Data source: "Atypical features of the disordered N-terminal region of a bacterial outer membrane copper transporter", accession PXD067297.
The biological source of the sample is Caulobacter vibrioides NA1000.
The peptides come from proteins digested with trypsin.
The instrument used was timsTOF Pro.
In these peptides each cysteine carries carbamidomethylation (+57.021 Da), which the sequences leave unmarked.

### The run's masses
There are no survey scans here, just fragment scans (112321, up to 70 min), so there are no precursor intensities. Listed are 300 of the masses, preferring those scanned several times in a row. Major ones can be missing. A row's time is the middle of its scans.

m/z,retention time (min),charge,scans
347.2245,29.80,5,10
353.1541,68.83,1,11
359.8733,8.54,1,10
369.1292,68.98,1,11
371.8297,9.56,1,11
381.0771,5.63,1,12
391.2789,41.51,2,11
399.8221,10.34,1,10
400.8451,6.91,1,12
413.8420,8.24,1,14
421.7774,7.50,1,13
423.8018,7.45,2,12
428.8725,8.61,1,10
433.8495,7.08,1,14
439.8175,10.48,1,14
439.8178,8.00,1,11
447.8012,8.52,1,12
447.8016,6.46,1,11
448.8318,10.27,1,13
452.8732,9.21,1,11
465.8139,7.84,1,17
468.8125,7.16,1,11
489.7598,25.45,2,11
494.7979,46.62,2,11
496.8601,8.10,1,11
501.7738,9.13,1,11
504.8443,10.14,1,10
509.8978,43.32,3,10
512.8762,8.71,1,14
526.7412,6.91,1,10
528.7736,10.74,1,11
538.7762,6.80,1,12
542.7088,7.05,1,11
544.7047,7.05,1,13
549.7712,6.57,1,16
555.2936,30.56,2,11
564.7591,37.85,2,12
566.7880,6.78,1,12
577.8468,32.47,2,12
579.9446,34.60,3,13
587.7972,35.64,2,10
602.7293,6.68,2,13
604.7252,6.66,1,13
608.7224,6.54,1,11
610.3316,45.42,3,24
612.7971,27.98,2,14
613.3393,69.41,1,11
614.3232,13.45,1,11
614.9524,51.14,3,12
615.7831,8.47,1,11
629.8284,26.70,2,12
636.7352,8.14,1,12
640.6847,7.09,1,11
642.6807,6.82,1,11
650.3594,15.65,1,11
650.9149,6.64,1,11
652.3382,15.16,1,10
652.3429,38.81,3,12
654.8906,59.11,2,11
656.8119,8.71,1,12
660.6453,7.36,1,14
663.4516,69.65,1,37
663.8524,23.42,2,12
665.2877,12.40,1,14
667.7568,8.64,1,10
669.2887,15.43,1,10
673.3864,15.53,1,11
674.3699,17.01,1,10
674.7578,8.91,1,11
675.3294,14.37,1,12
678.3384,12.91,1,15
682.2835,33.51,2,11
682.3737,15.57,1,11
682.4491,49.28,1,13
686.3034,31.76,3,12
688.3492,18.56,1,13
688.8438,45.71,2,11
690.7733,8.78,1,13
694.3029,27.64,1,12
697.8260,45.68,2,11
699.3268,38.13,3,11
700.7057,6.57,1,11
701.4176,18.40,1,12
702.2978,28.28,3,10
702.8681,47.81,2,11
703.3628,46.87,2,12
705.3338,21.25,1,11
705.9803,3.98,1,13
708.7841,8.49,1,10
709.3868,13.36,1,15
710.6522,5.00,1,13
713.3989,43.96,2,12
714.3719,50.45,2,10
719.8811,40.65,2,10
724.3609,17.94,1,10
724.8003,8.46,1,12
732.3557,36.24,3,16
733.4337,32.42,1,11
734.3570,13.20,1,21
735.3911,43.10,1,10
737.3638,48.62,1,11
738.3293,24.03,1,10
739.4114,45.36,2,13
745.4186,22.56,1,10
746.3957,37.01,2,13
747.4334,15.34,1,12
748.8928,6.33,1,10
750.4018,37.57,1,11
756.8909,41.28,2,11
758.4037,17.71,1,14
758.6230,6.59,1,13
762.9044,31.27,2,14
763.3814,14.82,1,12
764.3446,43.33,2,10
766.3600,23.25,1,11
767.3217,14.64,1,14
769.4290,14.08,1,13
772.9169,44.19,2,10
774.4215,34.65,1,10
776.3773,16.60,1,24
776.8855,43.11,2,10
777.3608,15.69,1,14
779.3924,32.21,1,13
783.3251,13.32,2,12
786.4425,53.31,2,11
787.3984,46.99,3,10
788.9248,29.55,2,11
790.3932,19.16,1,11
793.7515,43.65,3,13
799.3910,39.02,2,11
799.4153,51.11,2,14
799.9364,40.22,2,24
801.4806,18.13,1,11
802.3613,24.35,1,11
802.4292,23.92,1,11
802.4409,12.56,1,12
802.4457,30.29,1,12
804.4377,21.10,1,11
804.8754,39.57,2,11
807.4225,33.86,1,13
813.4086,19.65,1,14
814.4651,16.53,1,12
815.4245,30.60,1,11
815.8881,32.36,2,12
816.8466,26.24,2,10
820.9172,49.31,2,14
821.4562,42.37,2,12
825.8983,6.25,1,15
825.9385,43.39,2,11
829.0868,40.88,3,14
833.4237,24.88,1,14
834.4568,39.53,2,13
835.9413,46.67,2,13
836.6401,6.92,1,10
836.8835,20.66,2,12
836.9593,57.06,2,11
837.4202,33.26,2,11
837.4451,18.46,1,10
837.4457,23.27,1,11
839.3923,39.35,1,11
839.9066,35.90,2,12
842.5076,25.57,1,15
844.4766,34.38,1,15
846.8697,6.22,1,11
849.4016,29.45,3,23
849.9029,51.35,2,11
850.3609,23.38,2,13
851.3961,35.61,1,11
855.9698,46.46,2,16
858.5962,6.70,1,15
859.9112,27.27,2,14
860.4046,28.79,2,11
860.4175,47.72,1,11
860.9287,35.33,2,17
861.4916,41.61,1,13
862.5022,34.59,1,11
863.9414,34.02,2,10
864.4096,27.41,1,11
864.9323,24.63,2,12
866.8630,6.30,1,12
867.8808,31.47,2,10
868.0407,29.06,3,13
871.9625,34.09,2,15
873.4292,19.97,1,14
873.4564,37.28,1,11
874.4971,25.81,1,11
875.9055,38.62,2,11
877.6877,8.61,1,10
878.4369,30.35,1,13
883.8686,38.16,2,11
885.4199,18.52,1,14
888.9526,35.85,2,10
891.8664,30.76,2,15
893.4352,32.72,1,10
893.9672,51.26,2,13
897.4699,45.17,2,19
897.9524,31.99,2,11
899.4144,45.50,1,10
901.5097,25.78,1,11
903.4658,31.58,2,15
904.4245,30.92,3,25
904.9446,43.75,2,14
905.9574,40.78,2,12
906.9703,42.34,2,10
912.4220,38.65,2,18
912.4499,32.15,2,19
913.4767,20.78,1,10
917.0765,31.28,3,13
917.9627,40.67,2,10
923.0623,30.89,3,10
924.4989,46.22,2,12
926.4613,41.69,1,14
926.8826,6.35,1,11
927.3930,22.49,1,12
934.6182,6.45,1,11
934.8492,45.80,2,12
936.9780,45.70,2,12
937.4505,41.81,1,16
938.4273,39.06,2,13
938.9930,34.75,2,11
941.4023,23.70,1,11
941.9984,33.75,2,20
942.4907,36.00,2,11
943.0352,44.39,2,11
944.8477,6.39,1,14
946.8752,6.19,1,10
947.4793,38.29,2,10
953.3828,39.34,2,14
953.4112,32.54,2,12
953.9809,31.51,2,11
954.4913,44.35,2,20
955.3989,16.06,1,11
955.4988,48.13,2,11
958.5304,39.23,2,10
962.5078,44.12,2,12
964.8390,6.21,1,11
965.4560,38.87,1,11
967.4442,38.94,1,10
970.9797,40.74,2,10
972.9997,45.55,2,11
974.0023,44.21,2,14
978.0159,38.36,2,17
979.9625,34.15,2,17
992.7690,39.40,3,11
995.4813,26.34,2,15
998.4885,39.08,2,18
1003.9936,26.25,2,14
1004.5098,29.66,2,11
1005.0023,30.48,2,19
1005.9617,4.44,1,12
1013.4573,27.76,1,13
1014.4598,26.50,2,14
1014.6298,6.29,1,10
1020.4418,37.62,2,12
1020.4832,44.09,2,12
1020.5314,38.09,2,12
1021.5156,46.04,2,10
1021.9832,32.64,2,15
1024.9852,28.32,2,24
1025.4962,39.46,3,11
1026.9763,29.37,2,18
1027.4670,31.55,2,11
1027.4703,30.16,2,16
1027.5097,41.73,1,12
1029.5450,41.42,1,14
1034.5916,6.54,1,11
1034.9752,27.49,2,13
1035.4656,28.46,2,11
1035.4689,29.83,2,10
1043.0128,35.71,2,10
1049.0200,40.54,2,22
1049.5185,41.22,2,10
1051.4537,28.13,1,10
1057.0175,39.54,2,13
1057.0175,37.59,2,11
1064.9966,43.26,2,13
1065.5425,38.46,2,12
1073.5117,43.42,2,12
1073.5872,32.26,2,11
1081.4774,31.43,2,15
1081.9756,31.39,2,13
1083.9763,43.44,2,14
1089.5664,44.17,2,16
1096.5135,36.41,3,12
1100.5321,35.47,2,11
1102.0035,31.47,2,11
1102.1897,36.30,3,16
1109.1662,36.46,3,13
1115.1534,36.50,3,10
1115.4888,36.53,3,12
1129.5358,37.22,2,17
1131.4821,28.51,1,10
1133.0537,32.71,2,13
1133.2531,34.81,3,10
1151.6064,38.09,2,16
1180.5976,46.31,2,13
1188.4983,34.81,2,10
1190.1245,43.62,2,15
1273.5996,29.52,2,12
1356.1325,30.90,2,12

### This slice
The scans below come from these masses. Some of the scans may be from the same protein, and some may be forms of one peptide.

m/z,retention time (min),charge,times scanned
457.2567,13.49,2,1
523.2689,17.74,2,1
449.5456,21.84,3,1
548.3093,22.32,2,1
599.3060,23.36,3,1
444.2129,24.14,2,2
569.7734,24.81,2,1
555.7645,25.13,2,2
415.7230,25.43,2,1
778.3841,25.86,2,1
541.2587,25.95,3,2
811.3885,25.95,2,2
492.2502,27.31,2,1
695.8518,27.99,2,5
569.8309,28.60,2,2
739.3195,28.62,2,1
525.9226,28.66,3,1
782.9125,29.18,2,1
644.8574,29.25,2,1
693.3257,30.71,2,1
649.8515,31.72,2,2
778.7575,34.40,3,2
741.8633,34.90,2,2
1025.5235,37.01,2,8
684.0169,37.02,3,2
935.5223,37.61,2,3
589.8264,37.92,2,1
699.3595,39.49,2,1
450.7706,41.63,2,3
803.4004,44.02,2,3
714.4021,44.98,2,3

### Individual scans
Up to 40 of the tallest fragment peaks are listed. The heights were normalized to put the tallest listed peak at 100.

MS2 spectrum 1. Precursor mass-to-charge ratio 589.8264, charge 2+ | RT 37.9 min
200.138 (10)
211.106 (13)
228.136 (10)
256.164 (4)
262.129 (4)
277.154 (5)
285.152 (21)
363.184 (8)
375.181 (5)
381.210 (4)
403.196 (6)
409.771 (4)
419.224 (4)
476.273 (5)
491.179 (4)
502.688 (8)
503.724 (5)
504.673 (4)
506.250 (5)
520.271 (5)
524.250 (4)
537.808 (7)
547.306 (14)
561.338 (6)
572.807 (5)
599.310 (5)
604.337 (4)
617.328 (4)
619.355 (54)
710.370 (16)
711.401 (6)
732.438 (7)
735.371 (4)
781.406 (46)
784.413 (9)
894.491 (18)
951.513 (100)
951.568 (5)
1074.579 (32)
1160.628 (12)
Annotation: 363.184: y3 +TDK, 476.273: y4 +L, 547.306: y5 +A, 710.370: y6 +Y, 781.406: y7 +A, 894.491: y8 +L, 951.513: y9 +G, 228.136: b2 +NL, 285.152: b3 +G, 211.106: b2-17, 381.210: b4-17, 200.138: a2
Rank 1: NLGLAYALTDK
Confidence: confident, 99%
Other candidates: none

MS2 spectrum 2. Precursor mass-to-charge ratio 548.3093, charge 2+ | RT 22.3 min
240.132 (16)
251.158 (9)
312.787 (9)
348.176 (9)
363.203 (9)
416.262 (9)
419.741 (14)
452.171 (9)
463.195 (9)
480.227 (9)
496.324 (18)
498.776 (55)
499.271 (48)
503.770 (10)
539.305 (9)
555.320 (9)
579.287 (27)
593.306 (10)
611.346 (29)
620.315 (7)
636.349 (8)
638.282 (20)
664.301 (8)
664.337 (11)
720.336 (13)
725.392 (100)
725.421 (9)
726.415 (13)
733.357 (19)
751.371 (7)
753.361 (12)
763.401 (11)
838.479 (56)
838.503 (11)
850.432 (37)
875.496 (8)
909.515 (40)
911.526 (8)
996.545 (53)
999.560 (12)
Annotation: 496.324: y4, 611.346: y5 +D, 725.392: y6 +N, 363.203: y6(2+), 838.479: y7 +L, 419.741: y7(2+), 909.515: y8 +A, 996.545: y9 +S, 498.776: y9(2+), 850.432: b8, 240.132: b3-18, 720.336: b7-17, 539.305: p-18(2+)
Rank 1: VSALNDHLVK
Confidence: confident, 99%
Other candidates: none

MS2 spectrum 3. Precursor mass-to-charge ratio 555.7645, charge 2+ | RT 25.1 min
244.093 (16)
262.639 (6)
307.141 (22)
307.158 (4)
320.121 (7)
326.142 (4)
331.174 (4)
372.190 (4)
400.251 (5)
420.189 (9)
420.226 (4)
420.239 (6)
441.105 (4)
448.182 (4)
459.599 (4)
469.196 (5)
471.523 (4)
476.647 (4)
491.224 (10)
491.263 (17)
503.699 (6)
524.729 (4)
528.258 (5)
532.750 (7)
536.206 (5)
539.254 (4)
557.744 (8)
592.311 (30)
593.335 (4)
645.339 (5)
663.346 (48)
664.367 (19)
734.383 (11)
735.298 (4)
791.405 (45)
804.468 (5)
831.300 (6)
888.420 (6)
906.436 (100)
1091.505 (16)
Annotation: 307.141: y2 +CK, 420.226: y3 +L, 491.263: y4 +A, 592.311: y5 +T, 663.346: y6 +A, 734.383: y7 +A, 791.405: y8 +G, 906.436: y9 +D, 320.121: b3 +GFD, 448.182: b5 +GA, 645.339: y6-18, 888.420: y9-18, 420.189: a5, 244.093: internal DGA
Rank 1: GFDGAATALCK
Confidence: confident, 99%
Other candidates: none

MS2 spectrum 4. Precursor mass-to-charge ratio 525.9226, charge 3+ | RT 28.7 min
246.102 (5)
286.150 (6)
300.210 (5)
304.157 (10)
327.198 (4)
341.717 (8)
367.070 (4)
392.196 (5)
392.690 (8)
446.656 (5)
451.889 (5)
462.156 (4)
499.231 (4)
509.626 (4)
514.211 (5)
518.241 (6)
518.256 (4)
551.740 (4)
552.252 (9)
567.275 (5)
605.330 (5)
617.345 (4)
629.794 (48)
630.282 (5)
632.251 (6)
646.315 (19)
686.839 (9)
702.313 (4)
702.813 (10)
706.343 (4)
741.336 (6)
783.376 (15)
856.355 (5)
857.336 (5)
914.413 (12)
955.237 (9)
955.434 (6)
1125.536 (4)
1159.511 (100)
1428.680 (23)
Annotation: 304.157: y2 +ER, 518.256: y4 +VD, 646.315: y5 +Q, 783.376: y6 +H, 392.196: y6(2+), 914.413: y7 +M, 1159.511: y10 +GST, 629.794: y11(2+) +V, 1428.680: y13 +GL, 286.150: y2-18, 499.231: y8-18(2+), 706.343: y13-17(2+)
Rank 1: FGLVGSTMHQVDER
Confidence: confident, 99%
Other candidates: none

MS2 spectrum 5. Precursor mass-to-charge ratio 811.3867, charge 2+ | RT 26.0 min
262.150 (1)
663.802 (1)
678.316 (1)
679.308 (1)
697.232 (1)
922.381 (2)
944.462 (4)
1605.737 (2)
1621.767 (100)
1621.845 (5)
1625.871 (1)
Annotation: 262.150: y2 +SR, 678.316: y6, 944.462: b8, 1621.767: p
Rank 1: GRPYNIQDFGPDSR
Confidence: possible, 60%
Other candidates: none

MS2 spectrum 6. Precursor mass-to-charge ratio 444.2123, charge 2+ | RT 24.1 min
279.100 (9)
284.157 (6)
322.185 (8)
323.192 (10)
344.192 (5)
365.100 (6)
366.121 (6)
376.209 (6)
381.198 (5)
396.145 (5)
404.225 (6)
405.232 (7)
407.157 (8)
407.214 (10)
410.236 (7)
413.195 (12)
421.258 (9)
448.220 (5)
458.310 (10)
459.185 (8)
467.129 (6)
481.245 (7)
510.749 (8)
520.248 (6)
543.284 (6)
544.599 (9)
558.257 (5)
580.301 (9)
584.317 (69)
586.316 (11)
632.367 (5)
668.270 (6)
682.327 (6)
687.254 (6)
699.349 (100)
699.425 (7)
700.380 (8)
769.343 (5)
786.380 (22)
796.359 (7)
Annotation: 322.185: y2 +FR, 421.258: y3 +V, 584.317: y4 +Y, 699.349: y5 +D, 786.380: y6 +S, 404.225: y3-17, 682.327: y5-17, 279.100: internal DY
Rank 1: TSDYVFR
Confidence: confident, 99%
Other candidates: none

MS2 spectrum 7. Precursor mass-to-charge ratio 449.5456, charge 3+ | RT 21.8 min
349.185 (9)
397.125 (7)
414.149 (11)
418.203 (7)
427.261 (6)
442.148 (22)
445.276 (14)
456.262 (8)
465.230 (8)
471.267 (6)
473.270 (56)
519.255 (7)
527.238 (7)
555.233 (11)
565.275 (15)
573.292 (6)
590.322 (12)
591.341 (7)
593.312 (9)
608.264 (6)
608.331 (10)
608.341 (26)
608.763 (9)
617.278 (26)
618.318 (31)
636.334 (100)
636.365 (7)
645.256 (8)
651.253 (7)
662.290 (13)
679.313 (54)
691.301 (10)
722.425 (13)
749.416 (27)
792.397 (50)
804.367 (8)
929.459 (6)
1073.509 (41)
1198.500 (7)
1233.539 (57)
Annotation: 418.203: y3 +QDR, 565.275: y4 +F, 679.313: y5 +N, 792.397: y6 +L, 929.459: y7 +H, 465.230: y7(2+), 1073.509: y9 +SG, 1233.539: y10 +C, 617.278: y10(2+), 555.233: b5, 662.290: y5-17, 608.264: y10-18(2+), 608.763: y10-17(2+), 527.238: a5, 442.148: internal CSGH
Rank 1: ICSGHLNFQDR
Confidence: confident, 99%
Other candidates: none

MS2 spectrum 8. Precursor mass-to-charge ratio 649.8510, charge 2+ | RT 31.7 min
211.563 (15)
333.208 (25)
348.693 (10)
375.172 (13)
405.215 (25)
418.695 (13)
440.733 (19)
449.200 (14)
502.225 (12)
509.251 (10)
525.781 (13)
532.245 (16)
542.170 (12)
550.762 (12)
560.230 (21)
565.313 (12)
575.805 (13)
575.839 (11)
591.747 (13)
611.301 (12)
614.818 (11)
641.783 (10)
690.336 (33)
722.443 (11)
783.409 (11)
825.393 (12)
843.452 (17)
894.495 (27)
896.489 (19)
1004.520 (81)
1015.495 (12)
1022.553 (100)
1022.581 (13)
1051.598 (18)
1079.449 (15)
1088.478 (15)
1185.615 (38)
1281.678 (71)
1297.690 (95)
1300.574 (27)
Annotation: 333.208: y3 +VSK, 722.443: y6 +YII, 894.495: y8 +GD, 1022.553: y9 +Q, 1185.615: y10 +Y, 405.215: b3 +LYQ, 560.230: b5-17
Rank 1: LYQGDYIIVSK
Confidence: confident, 99%
Other candidates: none

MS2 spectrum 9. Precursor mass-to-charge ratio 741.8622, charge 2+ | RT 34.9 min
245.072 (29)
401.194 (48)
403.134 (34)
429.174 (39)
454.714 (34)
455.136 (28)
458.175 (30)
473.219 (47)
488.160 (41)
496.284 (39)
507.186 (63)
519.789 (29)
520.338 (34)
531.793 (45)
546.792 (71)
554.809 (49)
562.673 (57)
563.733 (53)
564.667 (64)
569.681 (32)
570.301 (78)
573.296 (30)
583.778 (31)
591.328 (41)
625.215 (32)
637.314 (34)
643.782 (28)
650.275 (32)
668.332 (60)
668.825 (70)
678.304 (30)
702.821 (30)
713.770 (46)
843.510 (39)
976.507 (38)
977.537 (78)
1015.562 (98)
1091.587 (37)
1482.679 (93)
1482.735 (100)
Annotation: 507.186: y4, 668.332: b11(2+), 245.072: y2-17, 583.778: y10-17(2+)
Rank 1: LWLHQANINMNE
Confidence: possible, 60%
Other candidates: none

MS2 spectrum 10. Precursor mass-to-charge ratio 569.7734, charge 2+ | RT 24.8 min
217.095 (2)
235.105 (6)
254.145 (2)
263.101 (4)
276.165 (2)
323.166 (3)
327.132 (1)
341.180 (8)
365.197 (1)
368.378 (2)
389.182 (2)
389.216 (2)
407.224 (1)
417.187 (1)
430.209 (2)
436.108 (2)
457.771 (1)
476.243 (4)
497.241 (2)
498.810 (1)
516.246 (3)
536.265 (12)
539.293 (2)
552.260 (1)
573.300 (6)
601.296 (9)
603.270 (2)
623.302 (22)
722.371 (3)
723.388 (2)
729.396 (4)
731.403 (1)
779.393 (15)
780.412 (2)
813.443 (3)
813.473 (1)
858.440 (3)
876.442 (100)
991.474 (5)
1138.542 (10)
Annotation: 536.265: y4, 623.302: y5 +S, 722.371: y6 +V, 779.393: y7 +G, 876.442: y8 +P, 263.101: b2 +FD, 516.246: b5 +PGV, 603.270: b6 +S, 991.474: b9 +PYK, 858.440: y8-18, 430.209: y8-17(2+), 235.105: a2, 1138.542: p, 341.180: internal PGVS, 389.216: internal PYK, 601.296: internal PGVSPY
Rank 1: FDPGVSPYKE
Confidence: confident, 99%
Other candidates: none

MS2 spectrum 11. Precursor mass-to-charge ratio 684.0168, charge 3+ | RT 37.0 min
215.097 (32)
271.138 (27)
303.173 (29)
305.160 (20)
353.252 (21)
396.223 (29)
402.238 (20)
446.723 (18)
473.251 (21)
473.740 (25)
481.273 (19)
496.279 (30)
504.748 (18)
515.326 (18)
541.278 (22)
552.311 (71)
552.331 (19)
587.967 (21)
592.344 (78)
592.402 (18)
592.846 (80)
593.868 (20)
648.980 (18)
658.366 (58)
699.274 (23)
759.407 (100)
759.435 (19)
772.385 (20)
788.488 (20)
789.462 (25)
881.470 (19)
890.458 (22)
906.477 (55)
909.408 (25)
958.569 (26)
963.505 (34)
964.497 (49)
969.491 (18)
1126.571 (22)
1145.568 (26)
Annotation: 303.173: y2 +QR, 402.238: y3 +V, 658.366: y5 +QQ, 759.407: y6 +T, 906.477: y7 +F, 963.505: y8 +G, 1126.571: y9 +Y, 890.458: y16(2+), 271.138: b3 +AQA, 552.311: b6 +PAL, 473.251: y8-18(2+), 473.740: y8-17(2+)
Rank 1: AQAPALVDTGYGFTQQVQR
Confidence: confident, 99%
Other candidates: none

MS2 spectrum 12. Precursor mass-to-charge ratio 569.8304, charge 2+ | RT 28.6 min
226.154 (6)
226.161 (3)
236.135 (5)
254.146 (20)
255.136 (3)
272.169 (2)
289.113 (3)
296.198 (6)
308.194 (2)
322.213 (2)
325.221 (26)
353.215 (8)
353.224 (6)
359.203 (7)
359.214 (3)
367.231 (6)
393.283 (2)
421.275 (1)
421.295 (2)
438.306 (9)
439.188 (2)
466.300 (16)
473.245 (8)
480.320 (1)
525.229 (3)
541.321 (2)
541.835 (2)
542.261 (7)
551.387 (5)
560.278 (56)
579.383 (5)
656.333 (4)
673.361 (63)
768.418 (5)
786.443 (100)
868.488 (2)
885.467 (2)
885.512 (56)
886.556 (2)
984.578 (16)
Annotation: 272.169: y2 +PR, 359.203: y3 +S, 473.245: y4 +N, 560.278: y5 +S, 673.361: y6 +I, 786.443: y7 +L, 885.512: y8 +V, 984.578: y9 +V, 541.321: y10(2+) +P, 254.146: b3 +GPV, 353.215: b4 +V, 466.300: b5 +L, 579.383: b6 +I, 542.261: y5-18, 656.333: y6-17, 868.488: y8-17, 236.135: b3-18, 226.154: a3, 325.221: a4, 438.306: a5, 551.387: a6, 289.113: internal SNS, 296.198: internal PVV
Rank 1: GPVVLISNSPR
Confidence: confident, 99%
Other candidates: none

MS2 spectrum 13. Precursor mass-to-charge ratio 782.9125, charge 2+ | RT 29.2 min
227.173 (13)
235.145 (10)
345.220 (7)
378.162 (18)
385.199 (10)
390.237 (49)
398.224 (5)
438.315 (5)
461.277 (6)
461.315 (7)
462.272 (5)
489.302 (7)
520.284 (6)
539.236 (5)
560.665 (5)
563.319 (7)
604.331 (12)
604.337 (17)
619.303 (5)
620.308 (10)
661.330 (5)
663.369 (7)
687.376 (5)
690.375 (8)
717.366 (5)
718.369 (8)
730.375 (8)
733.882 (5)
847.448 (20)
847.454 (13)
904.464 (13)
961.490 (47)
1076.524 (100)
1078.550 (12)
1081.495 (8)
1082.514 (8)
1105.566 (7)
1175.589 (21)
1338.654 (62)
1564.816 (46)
Annotation: 461.277: y5, 663.369: y7 +TT, 847.454: y9 +PS, 904.464: y10 +G, 961.490: y11 +G, 1076.524: y12 +D, 1175.589: y13 +V, 1338.654: y14 +Y, 227.173: b2 +LL, 390.237: b3 +Y, 489.302: b4 +V, 604.331: b5 +D, 718.369: b7 +GG, 661.330: y14-17(2+), 717.366: y15-18(2+), 690.375: a7, 1564.816: p, 378.162: internal YVD
Rank 1: LLYVDGGPSTTGTVGK
Confidence: confident, 99%
Other candidates: none

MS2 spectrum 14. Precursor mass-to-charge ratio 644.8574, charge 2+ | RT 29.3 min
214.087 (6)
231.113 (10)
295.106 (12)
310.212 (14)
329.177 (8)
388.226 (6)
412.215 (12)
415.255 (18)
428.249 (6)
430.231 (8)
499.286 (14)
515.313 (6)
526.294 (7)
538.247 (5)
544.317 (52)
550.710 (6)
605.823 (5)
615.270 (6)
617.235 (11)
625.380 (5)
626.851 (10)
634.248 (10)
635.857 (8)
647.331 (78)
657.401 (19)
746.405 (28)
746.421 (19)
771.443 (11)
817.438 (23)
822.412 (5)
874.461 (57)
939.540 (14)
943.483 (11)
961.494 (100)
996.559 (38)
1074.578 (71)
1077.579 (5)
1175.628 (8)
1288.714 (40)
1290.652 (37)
Annotation: 647.331: y6, 746.405: y7 +V, 817.438: y8 +A, 874.461: y9 +G, 961.494: y10 +S, 1074.578: y11 +L, 1175.628: y12 +T, 415.255: b4, 943.483: y10-18, 310.212: b3-18, 635.857: p-18(2+), 1288.714: p
Rank 1: LTLSGAVGNQ[+0.9840]SIK
Confidence: possible, 50%
Other candidates: LTLSGAVGN[+0.9840]QSIK (possible, 45%)
Localization is not certain.

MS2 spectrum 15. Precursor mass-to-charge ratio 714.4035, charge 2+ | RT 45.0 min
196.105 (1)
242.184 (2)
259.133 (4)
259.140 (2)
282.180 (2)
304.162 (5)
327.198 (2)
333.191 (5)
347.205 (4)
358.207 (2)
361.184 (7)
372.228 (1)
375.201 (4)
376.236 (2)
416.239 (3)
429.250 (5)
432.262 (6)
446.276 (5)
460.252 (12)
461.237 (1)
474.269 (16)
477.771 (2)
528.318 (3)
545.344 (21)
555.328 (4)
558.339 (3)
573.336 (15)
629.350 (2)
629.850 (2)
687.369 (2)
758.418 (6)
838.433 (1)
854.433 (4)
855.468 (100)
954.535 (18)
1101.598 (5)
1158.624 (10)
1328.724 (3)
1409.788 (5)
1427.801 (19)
Annotation: 558.339: y5, 687.369: y6 +E, 758.418: y7 +A, 855.468: y8 +P, 954.535: y9 +V, 477.771: y9(2+), 1101.598: y10 +F, 1158.624: y11 +G, 629.350: y12(2+) +V, 327.198: b4, 474.269: b5 +F, 573.336: b6 +V, 838.433: y8-17, 555.328: b6-18, 242.184: a3, 446.276: a5, 545.344: a6, 1427.801: p, 304.162: internal VGF, 361.184: internal GVGF, 629.850: y12(2+) M+1
Rank 1: IGVGFVPAENLVGR
Confidence: confident, 99%
Other candidates: none

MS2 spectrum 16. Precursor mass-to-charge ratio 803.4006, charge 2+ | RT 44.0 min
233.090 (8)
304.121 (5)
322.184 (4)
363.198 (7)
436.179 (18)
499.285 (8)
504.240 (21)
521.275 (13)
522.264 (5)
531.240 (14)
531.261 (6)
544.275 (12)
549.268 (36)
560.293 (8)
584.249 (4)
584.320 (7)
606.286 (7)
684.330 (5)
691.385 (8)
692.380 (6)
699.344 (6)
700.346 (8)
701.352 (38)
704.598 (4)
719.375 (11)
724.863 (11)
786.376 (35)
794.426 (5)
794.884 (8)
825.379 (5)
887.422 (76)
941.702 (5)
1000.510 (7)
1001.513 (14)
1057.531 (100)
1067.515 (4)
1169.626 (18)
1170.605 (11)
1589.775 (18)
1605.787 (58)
Annotation: 322.184: y2 +FR, 584.320: y4 +YV, 699.344: y5 +D, 786.376: y6 +S, 887.422: y7 +T, 1000.510: y8 +I, 1057.531: y9 +G, 1170.605: y10 +L, 436.179: b4, 549.268: b5 +L, 606.286: b6 +G, 719.375: b7 +I, 531.261: b5-18, 701.352: b7-18, 794.884: p-17(2+), 1605.787: p
Rank 1: ASYNLGITSDYVFR
Confidence: possible, 40%
Other candidates: ASYNLGLTSDYVFR (possible, 40%); ASYNIGLTSDYVFR (unlikely, 15%)
The I/L forms fit the peaks equally well.

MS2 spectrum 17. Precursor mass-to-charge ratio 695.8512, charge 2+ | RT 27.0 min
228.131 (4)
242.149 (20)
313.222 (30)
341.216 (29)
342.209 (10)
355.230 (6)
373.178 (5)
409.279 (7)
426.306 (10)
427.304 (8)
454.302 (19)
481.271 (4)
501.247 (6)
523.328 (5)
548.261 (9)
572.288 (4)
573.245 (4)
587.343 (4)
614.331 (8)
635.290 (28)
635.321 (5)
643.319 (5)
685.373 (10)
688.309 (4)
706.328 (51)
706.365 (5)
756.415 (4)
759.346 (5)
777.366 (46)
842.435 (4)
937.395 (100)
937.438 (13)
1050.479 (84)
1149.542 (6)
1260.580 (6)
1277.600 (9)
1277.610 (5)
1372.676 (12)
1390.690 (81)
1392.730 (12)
Annotation: 548.261: y4, 635.290: y5 +S, 706.328: y6 +A, 777.366: y7 +A, 937.395: y8 +C, 1050.479: y9 +I, 1149.542: y10 +V, 1277.610: y12 +GA, 242.149: b3 +IGA, 341.216: b4 +V, 454.302: b5 +I, 614.331: b6 +C, 685.373: b7 +A, 756.415: b8 +A, 688.309: y6-18, 759.346: y7-18, 1260.580: y12-17, 313.222: a4, 426.306: a5, 1390.690: p
Rank 1: IGAVICAASNMQR
Confidence: confident, 99%
Other candidates: none

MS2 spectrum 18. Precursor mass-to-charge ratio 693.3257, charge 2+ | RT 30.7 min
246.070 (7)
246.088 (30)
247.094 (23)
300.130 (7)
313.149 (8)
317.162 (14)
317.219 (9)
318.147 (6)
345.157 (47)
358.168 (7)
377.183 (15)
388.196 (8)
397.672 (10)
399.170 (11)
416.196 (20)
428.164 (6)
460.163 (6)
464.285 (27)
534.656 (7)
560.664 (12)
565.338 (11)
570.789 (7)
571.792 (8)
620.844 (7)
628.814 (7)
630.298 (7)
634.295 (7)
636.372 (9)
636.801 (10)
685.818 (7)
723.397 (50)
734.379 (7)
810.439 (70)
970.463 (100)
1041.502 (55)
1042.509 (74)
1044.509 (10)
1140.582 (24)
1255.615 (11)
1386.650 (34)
Annotation: 317.219: y3 +GIK, 464.285: y4 +F, 565.338: y5 +T, 636.372: y6 +A, 723.397: y7 +S, 810.439: y8 +S, 970.463: y9 +C, 1041.502: y10 +A, 1140.582: y11 +V, 570.789: y11(2+), 246.088: b2 +MN, 345.157: b3 +V, 416.196: b4 +A, 399.170: b4-17, 317.162: a3, 377.183: internal ATFG
Rank 1: MNVACSSATFGIK
Confidence: confident, 99%
Other candidates: none

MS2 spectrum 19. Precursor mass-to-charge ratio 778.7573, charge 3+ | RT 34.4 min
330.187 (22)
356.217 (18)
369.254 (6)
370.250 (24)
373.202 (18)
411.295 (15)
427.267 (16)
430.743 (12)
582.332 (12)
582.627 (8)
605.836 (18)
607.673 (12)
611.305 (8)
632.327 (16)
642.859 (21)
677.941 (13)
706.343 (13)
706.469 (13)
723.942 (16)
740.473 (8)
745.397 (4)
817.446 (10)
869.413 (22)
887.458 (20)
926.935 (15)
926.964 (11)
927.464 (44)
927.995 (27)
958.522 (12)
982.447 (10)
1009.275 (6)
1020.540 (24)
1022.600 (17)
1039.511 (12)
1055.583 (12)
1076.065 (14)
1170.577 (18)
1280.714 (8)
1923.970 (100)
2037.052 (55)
Annotation: 582.332: y6, 745.397: y7 +Y, 373.202: y7(2+), 887.458: y9 +AA, 958.522: y10 +A, 1170.577: y12 +DP, 926.964: y19(2+), 1923.970: y20 +A, 2037.052: y21 +L, 411.295: b4
Rank 1: ALILAGSRPGEVDPAAAYAGVAHK
Confidence: probable, 90%
Other candidates: none

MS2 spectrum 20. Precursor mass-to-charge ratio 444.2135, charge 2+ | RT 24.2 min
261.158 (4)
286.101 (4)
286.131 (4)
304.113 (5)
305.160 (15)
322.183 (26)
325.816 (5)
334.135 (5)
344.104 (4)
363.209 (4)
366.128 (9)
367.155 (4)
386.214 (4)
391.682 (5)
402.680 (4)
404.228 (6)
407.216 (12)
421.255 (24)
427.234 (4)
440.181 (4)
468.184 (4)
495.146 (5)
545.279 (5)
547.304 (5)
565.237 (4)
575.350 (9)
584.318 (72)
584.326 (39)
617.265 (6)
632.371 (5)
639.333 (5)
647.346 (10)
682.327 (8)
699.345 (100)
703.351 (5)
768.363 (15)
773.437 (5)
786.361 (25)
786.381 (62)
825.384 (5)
Same precursor as scan 6 and at about the same time. Recurring here: that scan's y2, y3, y4, y5 and y6.
Annotation: 322.183: y2 +FR, 421.255: y3 +V, 584.318: y4 +Y, 699.345: y5 +D, 786.381: y6 +S, 304.113: b3 +TSD, 305.160: y2-17, 404.228: y3-17, 768.363: y6-18, 286.101: b3-18, 366.128: internal SDY
Rank 1: TSDYVFR
Confidence: confident, 99%
Other candidates: none

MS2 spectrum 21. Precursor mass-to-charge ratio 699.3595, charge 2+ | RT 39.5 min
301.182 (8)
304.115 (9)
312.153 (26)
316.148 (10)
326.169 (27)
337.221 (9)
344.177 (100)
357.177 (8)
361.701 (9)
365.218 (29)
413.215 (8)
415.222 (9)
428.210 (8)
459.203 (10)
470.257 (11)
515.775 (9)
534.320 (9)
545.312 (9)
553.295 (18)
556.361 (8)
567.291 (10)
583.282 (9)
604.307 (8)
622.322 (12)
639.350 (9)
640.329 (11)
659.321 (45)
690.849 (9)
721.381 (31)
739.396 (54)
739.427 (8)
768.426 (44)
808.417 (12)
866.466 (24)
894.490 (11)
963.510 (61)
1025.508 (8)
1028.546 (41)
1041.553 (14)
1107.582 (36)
Annotation: 344.177: y3 +PVE, 459.203: y4 +D, 659.321: y6 +SI, 1041.553: y10, 357.177: b4, 553.295: b6 +PV, 640.329: b7 +S, 739.396: b8 +V, 326.169: y3-18, 622.322: b7-18, 721.381: b8-18, 808.417: b9-18, 690.849: p-17(2+), 312.153: internal DPV, 316.148: internal SID, 365.218: internal PAPV, 470.257: internal PVSVS
Rank 1: TSPAPVSVSIDPVE
Confidence: probable, 90%
Other candidates: none

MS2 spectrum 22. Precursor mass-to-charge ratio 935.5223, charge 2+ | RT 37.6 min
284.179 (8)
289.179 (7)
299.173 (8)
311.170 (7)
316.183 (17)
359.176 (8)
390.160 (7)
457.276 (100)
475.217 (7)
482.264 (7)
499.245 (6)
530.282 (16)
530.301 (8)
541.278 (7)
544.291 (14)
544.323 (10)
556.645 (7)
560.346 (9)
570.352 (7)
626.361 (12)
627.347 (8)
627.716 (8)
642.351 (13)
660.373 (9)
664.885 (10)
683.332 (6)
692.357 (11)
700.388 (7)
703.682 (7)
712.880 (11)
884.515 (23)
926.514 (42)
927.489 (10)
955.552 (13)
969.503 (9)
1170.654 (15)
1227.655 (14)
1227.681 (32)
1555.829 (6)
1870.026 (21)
Annotation: 457.276: y5, 570.352: y6 +I, 884.515: y9 +TNV, 955.552: y10 +A, 1170.654: y12 +NT, 1227.681: y13 +G, 316.183: b3 +ITT, 544.291: b5 +ID, 700.388: b7 +VG, 712.880: y15-17(2+), 969.503: b10-17, 926.514: p-18(2+), 1870.026: p, 311.170: internal PAAA
Rank 1: ITTIDVGNTATNVIPAAAK
Confidence: probable, 90%
Other candidates: none

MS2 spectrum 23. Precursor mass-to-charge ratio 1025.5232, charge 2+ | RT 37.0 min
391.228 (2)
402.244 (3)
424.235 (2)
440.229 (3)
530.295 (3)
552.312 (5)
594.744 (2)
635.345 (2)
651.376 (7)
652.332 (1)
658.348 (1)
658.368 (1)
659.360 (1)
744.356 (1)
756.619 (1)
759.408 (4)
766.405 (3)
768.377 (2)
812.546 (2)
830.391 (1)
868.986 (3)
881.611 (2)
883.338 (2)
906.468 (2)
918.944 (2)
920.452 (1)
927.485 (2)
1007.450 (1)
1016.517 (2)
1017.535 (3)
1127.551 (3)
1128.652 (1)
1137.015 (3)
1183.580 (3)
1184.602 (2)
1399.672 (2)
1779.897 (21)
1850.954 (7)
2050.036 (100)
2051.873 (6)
The same neutral mass as scan 11, at another charge and at about the same time. Shared peaks include scan 11's b6, y3, y5, y6 and y7.
Annotation: 402.244: y3 +VQR, 530.295: y4 +Q, 658.368: y5 +Q, 759.408: y6 +T, 906.468: y7 +F, 1183.580: y10 +GYG, 1399.672: y12 +DT, 1779.897: y16, 1850.954: y17 +A, 552.312: b6, 651.376: b7 +V, 766.405: b8 +D, 1127.551: b12-17, 1016.517: p-18(2+), 2050.036: p
Rank 1: AQAPALVDTGYGFTQQVQR
Confidence: confident, 99%
Other candidates: none

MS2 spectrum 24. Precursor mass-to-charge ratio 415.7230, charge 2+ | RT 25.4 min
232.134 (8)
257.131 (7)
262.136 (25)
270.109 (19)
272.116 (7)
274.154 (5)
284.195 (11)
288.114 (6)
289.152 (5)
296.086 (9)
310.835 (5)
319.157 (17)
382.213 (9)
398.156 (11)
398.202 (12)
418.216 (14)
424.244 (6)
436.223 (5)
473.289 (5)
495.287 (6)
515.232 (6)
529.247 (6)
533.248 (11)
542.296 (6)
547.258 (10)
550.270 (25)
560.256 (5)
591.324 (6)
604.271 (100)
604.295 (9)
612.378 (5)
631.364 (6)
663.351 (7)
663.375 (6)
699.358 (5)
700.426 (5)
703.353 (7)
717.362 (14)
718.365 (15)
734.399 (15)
Annotation: 262.136: y2 +DK, 319.157: y3 +G, 547.258: y5 +MP, 604.271: y6 +G, 717.362: y7 +I, 284.195: b3 +LIG, 398.202: y4-18, 529.247: y5-18, 699.358: y7-18, 270.109: internal PGD
Rank 1: LIGMPGDK
Confidence: probable, 95%
Other candidates: none

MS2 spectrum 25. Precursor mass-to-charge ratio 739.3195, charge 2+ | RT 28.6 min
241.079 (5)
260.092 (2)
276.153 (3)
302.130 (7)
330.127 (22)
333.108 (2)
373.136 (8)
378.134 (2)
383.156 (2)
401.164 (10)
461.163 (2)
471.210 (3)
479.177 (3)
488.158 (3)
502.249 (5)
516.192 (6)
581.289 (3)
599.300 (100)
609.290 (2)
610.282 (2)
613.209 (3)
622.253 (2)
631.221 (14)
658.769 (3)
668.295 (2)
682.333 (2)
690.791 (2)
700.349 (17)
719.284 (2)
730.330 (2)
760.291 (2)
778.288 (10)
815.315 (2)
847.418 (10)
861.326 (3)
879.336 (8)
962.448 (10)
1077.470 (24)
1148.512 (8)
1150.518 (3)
Annotation: 276.153: y2 +EK, 502.249: y4 +PE, 599.300: y5 +P, 700.349: y6 +T, 847.418: y7 +F, 962.448: y8 +D, 1077.470: y9 +D, 1148.512: y10 +A, 610.282: y11(2+) +A, 330.127: b3 +[+42.0106]-TDA, 401.164: b4 +A, 516.192: b5 +D, 631.221: b6 +D, 778.288: b7 +F, 879.336: b8 +T, 581.289: y5-18, 682.333: y6-18, 241.079: b2-18, 383.156: b4-18, 613.209: b6-18, 861.326: b8-18, 302.130: a3, 373.136: internal DAAD, 479.177: internal DDFT
Rank 1: [+42.0106]-TDAADDFTPPEEK
Confidence: confident, 99%
Other candidates: none

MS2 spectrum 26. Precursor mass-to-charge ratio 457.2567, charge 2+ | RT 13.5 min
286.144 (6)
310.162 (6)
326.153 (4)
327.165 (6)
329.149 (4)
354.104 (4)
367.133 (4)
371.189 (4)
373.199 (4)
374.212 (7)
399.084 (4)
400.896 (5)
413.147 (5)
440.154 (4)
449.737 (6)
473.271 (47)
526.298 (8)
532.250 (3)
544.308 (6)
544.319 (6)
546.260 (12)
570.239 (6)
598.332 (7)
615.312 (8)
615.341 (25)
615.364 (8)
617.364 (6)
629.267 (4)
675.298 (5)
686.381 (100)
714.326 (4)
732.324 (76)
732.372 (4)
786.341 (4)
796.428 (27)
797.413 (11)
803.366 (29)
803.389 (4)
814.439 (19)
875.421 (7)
Annotation: 473.271: y4, 544.308: y5 +A, 615.341: y6 +A, 686.381: y7 +A, 814.439: y8 +Q, 526.298: y5-18, 796.428: y8-18, 797.413: y8-17, 327.165: internal PQT
Rank 1: VQAAAPQTK
Confidence: confident, 99%
Other candidates: none

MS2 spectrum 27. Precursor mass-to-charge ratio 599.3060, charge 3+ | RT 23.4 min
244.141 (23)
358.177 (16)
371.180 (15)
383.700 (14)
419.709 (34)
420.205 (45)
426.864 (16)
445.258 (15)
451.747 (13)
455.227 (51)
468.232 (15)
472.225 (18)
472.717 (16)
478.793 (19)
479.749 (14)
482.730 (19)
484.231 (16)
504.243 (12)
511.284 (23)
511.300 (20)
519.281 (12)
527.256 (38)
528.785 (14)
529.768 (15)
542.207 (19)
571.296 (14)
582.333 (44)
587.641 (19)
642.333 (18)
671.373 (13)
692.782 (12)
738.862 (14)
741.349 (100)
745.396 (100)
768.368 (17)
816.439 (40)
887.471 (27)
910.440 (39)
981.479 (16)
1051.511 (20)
Compared with scan 19, this peptide measures about 538.35 Da lighter. Recurring here: scan 19's y6, y7 and y9.
Annotation: 511.300: y5, 582.333: y6 +A, 745.396: y7 +Y, 816.439: y8 +A, 887.471: y9 +A, 479.749: y10(2+) +A, 244.141: b2 +SR, 527.256: b5 +PGE, 741.349: b7 +VD, 371.180: b7(2+), 419.709: b8(2+) +P, 455.227: b9(2+) +A, 1051.511: b11 +AA, 768.368: y16-17(2+)
Rank 1: SRPGEVDPAAAYAGVAHK
Confidence: confident, 99%
Other candidates: none

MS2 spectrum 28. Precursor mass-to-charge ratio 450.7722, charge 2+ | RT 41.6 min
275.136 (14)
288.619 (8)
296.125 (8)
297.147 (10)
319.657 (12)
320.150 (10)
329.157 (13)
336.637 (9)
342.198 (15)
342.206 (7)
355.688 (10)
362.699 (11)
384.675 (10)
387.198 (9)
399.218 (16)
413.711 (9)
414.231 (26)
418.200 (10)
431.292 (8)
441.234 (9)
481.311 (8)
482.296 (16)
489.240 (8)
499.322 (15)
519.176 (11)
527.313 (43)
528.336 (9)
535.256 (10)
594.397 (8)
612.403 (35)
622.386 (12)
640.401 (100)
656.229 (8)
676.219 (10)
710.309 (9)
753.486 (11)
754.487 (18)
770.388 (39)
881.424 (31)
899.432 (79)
Annotation: 414.231: b4, 527.313: b5 +L, 640.401: b6 +L, 753.486: b7 +L, 622.386: b6-18, 499.322: a5
Rank 1: KGDLLLLE
Confidence: probable, 90%
Other candidates: none

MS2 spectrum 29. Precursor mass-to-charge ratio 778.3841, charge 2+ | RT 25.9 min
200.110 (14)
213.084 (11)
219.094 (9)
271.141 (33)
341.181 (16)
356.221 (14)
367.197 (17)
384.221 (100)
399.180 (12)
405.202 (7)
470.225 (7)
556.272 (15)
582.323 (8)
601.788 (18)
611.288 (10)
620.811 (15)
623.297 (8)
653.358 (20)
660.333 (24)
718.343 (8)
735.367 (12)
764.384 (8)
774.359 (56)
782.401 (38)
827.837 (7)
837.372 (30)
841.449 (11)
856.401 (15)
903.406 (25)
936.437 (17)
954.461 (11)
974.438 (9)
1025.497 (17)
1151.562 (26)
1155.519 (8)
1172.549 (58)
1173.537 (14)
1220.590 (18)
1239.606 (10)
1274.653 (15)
Annotation: 219.094: y2 +AE, 405.202: y4 +SV, 774.359: y8, 903.406: y9 +E, 974.438: y10 +A, 1172.549: y12 +PT, 271.141: b3 +AQA, 384.221: b4 +L, 582.323: b6 +PT, 653.358: b7 +A, 782.401: b8 +E, 1151.562: b12, 1155.519: y12-17, 367.197: b4-17, 764.384: b8-18, 1220.590: b13-18
Rank 1: AQALPTAEGPSQSVAE
Confidence: probable, 90%
Other candidates: none

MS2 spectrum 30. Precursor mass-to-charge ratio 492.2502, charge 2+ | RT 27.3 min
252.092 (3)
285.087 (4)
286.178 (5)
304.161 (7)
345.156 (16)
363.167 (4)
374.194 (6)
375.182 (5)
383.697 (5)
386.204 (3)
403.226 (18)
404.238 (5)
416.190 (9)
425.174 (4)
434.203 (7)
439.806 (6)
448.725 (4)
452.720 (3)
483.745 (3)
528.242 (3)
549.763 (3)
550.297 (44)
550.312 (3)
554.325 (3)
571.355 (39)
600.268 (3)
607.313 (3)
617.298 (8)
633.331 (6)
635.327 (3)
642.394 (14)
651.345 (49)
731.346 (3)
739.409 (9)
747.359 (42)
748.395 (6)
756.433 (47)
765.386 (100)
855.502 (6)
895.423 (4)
Annotation: 304.161: y2 +ER, 403.226: y3 +V, 550.297: y4 +F, 651.345: y5 +T, 765.386: y6 +N, 434.203: b4, 386.204: y3-17, 633.331: y5-18, 374.194: y6-18(2+), 895.423: y7-17, 416.190: b4-18, 345.156: internal FNT-18, 363.167: internal FNT
Rank 1: AFNTFVER
Confidence: confident, 99%
Other candidates: none

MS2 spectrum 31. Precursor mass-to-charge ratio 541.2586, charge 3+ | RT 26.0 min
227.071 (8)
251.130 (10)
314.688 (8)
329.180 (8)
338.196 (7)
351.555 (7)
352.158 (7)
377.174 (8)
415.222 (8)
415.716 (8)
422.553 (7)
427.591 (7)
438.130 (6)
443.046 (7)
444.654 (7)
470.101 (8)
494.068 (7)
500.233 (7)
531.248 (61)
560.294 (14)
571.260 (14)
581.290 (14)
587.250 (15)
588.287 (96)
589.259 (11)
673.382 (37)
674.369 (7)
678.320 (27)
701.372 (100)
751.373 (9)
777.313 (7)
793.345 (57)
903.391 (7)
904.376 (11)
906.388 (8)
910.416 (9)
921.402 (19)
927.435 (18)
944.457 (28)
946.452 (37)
Annotation: 377.174: y3 +DSR, 531.248: y5 +GP, 678.320: y6 +F, 793.345: y7 +D, 921.402: y8 +Q, 588.287: b5, 701.372: b6 +I, 415.222: b7(2+) +Q, 944.457: b8 +D, 903.391: y8-18, 904.376: y8-17, 571.260: b5-17, 927.435: b8-17, 560.294: a5
Rank 1: GRPYNIQDFGPDSR
Confidence: probable, 90%
Other candidates: none

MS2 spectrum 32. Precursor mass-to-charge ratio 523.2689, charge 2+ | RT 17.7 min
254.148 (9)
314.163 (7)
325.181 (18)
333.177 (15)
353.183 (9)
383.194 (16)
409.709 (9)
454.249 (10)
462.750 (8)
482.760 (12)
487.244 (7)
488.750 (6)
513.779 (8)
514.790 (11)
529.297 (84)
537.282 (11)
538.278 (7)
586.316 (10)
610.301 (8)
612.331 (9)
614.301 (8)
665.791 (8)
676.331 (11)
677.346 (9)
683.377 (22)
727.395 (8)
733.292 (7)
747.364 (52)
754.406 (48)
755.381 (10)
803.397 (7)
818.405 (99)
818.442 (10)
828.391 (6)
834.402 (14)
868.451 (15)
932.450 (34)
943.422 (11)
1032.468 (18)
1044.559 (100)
Annotation: 333.177: y3 +ADK, 529.297: y5 +PV, 676.331: y6 +M[+15.9949], 747.364: y7 +A, 818.405: y8 +A, 409.709: y8(2+), 932.450: y9 +N, 614.301: b6, 612.331: y6-64, 754.406: y8-64, 868.451: y9-64, 353.183: b4-17, 383.194: internal PVAD
Rank 1: INAAM[+15.9949]PVADK
Confidence: confident, 99%
Other candidates: none

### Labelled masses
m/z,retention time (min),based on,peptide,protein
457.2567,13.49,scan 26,VQAAAPQTK,MobA-like NTP transferase domain protein (A0A0H3C7K8)
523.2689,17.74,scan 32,INAAM[+15.9949]PVADK,Porin (A0A0H3CBE4)
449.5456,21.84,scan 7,ICSGHLNFQDR,3-oxoacyl-(Acyl-carrier-protein) synthase III (A0A0H3C9K7)
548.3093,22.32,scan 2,VSALNDHLVK,Uncharacterized protein (A0A0H3CDE0)
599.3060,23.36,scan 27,SRPGEVDPAAAYAGVAHK,MobA-like NTP transferase domain protein (A0A0H3C7K8)
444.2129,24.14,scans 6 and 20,TSDYVFR,Porin (A0A0H3CBE4)
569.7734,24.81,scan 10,FDPGVSPYKE,Signal peptidase I (A0A0H3C8K1)
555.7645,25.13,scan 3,GFDGAATALCK,dapE
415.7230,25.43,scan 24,LIGMPGDK,Signal peptidase I (A0A0H3C8K1)
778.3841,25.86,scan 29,AQALPTAEGPSQSVAE,MobA-like NTP transferase domain protein (A0A0H3C7K8)
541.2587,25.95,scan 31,GRPYNIQDFGPDSR,Signal peptidase I (A0A0H3C8K1)
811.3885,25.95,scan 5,GRPYNIQDFGPDSR (uncertain),"Signal peptidase I (A0A0H3C8K1), if the peptide is right"
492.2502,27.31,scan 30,AFNTFVER,3-oxoacyl-(Acyl-carrier-protein) synthase III (A0A0H3C9K7)
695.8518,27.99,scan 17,IGAVICAASNMQR,3-oxoacyl-(Acyl-carrier-protein) synthase III (A0A0H3C9K7)
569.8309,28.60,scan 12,GPVVLISNSPR,HAD superfamily sugar phosphatase (A0A0H3C7P2)
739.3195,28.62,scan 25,[+42.0106]-TDAADDFTPPEEK,Signal peptidase I (A0A0H3C8K1)
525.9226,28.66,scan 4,FGLVGSTMHQVDER,dapE
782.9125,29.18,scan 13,LLYVDGGPSTTGTVGK,fabH
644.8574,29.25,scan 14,LTLSGAVGNQ[+0.9840]SIK (site uncertain),Porin (A0A0H3CBE4)
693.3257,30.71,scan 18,MNVACSSATFGIK,3-oxoacyl-(Acyl-carrier-protein) synthase III (A0A0H3C9K7)
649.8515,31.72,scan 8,LYQGDYIIVSK,Signal peptidase I (A0A0H3C8K1)
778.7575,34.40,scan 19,ALILAGSRPGEVDPAAAYAGVAHK,MobA-like NTP transferase domain protein (A0A0H3C7K8)
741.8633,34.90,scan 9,LWLHQANINMNE (uncertain),"3-oxoacyl-(Acyl-carrier-protein) synthase III (A0A0H3C9K7), if the peptide is right"
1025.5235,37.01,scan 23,AQAPALVDTGYGFTQQVQR,Signal peptidase I (A0A0H3C8K1)
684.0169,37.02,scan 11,AQAPALVDTGYGFTQQVQR,Signal peptidase I (A0A0H3C8K1)
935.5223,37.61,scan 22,ITTIDVGNTATNVIPAAAK,dapE
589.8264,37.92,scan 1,NLGLAYALTDK,Porin (A0A0H3CBE4)
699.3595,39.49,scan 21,TSPAPVSVSIDPVE,dapE
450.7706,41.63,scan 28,KGDLLLLE,fabH
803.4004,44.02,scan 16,ASYNLGITSDYVFR (I or L uncertain),Porin (A0A0H3CBE4)
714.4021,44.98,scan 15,IGVGFVPAENLVGR,Signal peptidase I (A0A0H3C8K1)

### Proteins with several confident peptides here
- Scans 1, 6, 14, 16, 20 and 32: 5 peptides of Porin (CCNA_02741, A0A0H3CBE4). These scans cover residues 28-41, 158-180 and 189-199 of its 230 residues.
- Scans 3, 4, 21 and 22: 4 peptides of Succinyl-diaminopimelate desuccinylase (dapE, B8GYE7). These scans cover residues 2-15, 238-256, 286-296 and 348-361 of its 386 residues.
- Scans 7, 17, 18 and 30: 4 peptides of 3-oxoacyl-(Acyl-carrier-protein) synthase III (CCNA_01509, A0A0H3C9K7). These scans cover residues 26-33, 118-130, 152-164 and 185-195 of its 371 residues. Scan 9 may belong here too.
- Scans 8, 10, 11, 15, 23, 24, 25 and 31: 7 peptides of Signal peptidase I (CCNA_01629, A0A0H3C8K1). These scans cover residues 2-14, 56-66, 114-121, 140-158, 166-179, 208-217 and 234-247 of its 281 residues. Scan 5 may belong here too.
- Scans 13 and 28: 2 peptides of Beta-ketoacyl-[acyl-carrier-protein] synthase III (fabH, Q9A8I4). These scans cover residues 194-209 and 300-307 of its 322 residues.
- Scans 19, 26, 27 and 29: 4 peptides of MobA-like NTP transferase domain protein (CCNA_01211, A0A0H3C7K8). These scans cover residues 38-61, 105-120 and 167-175 of its 291 residues.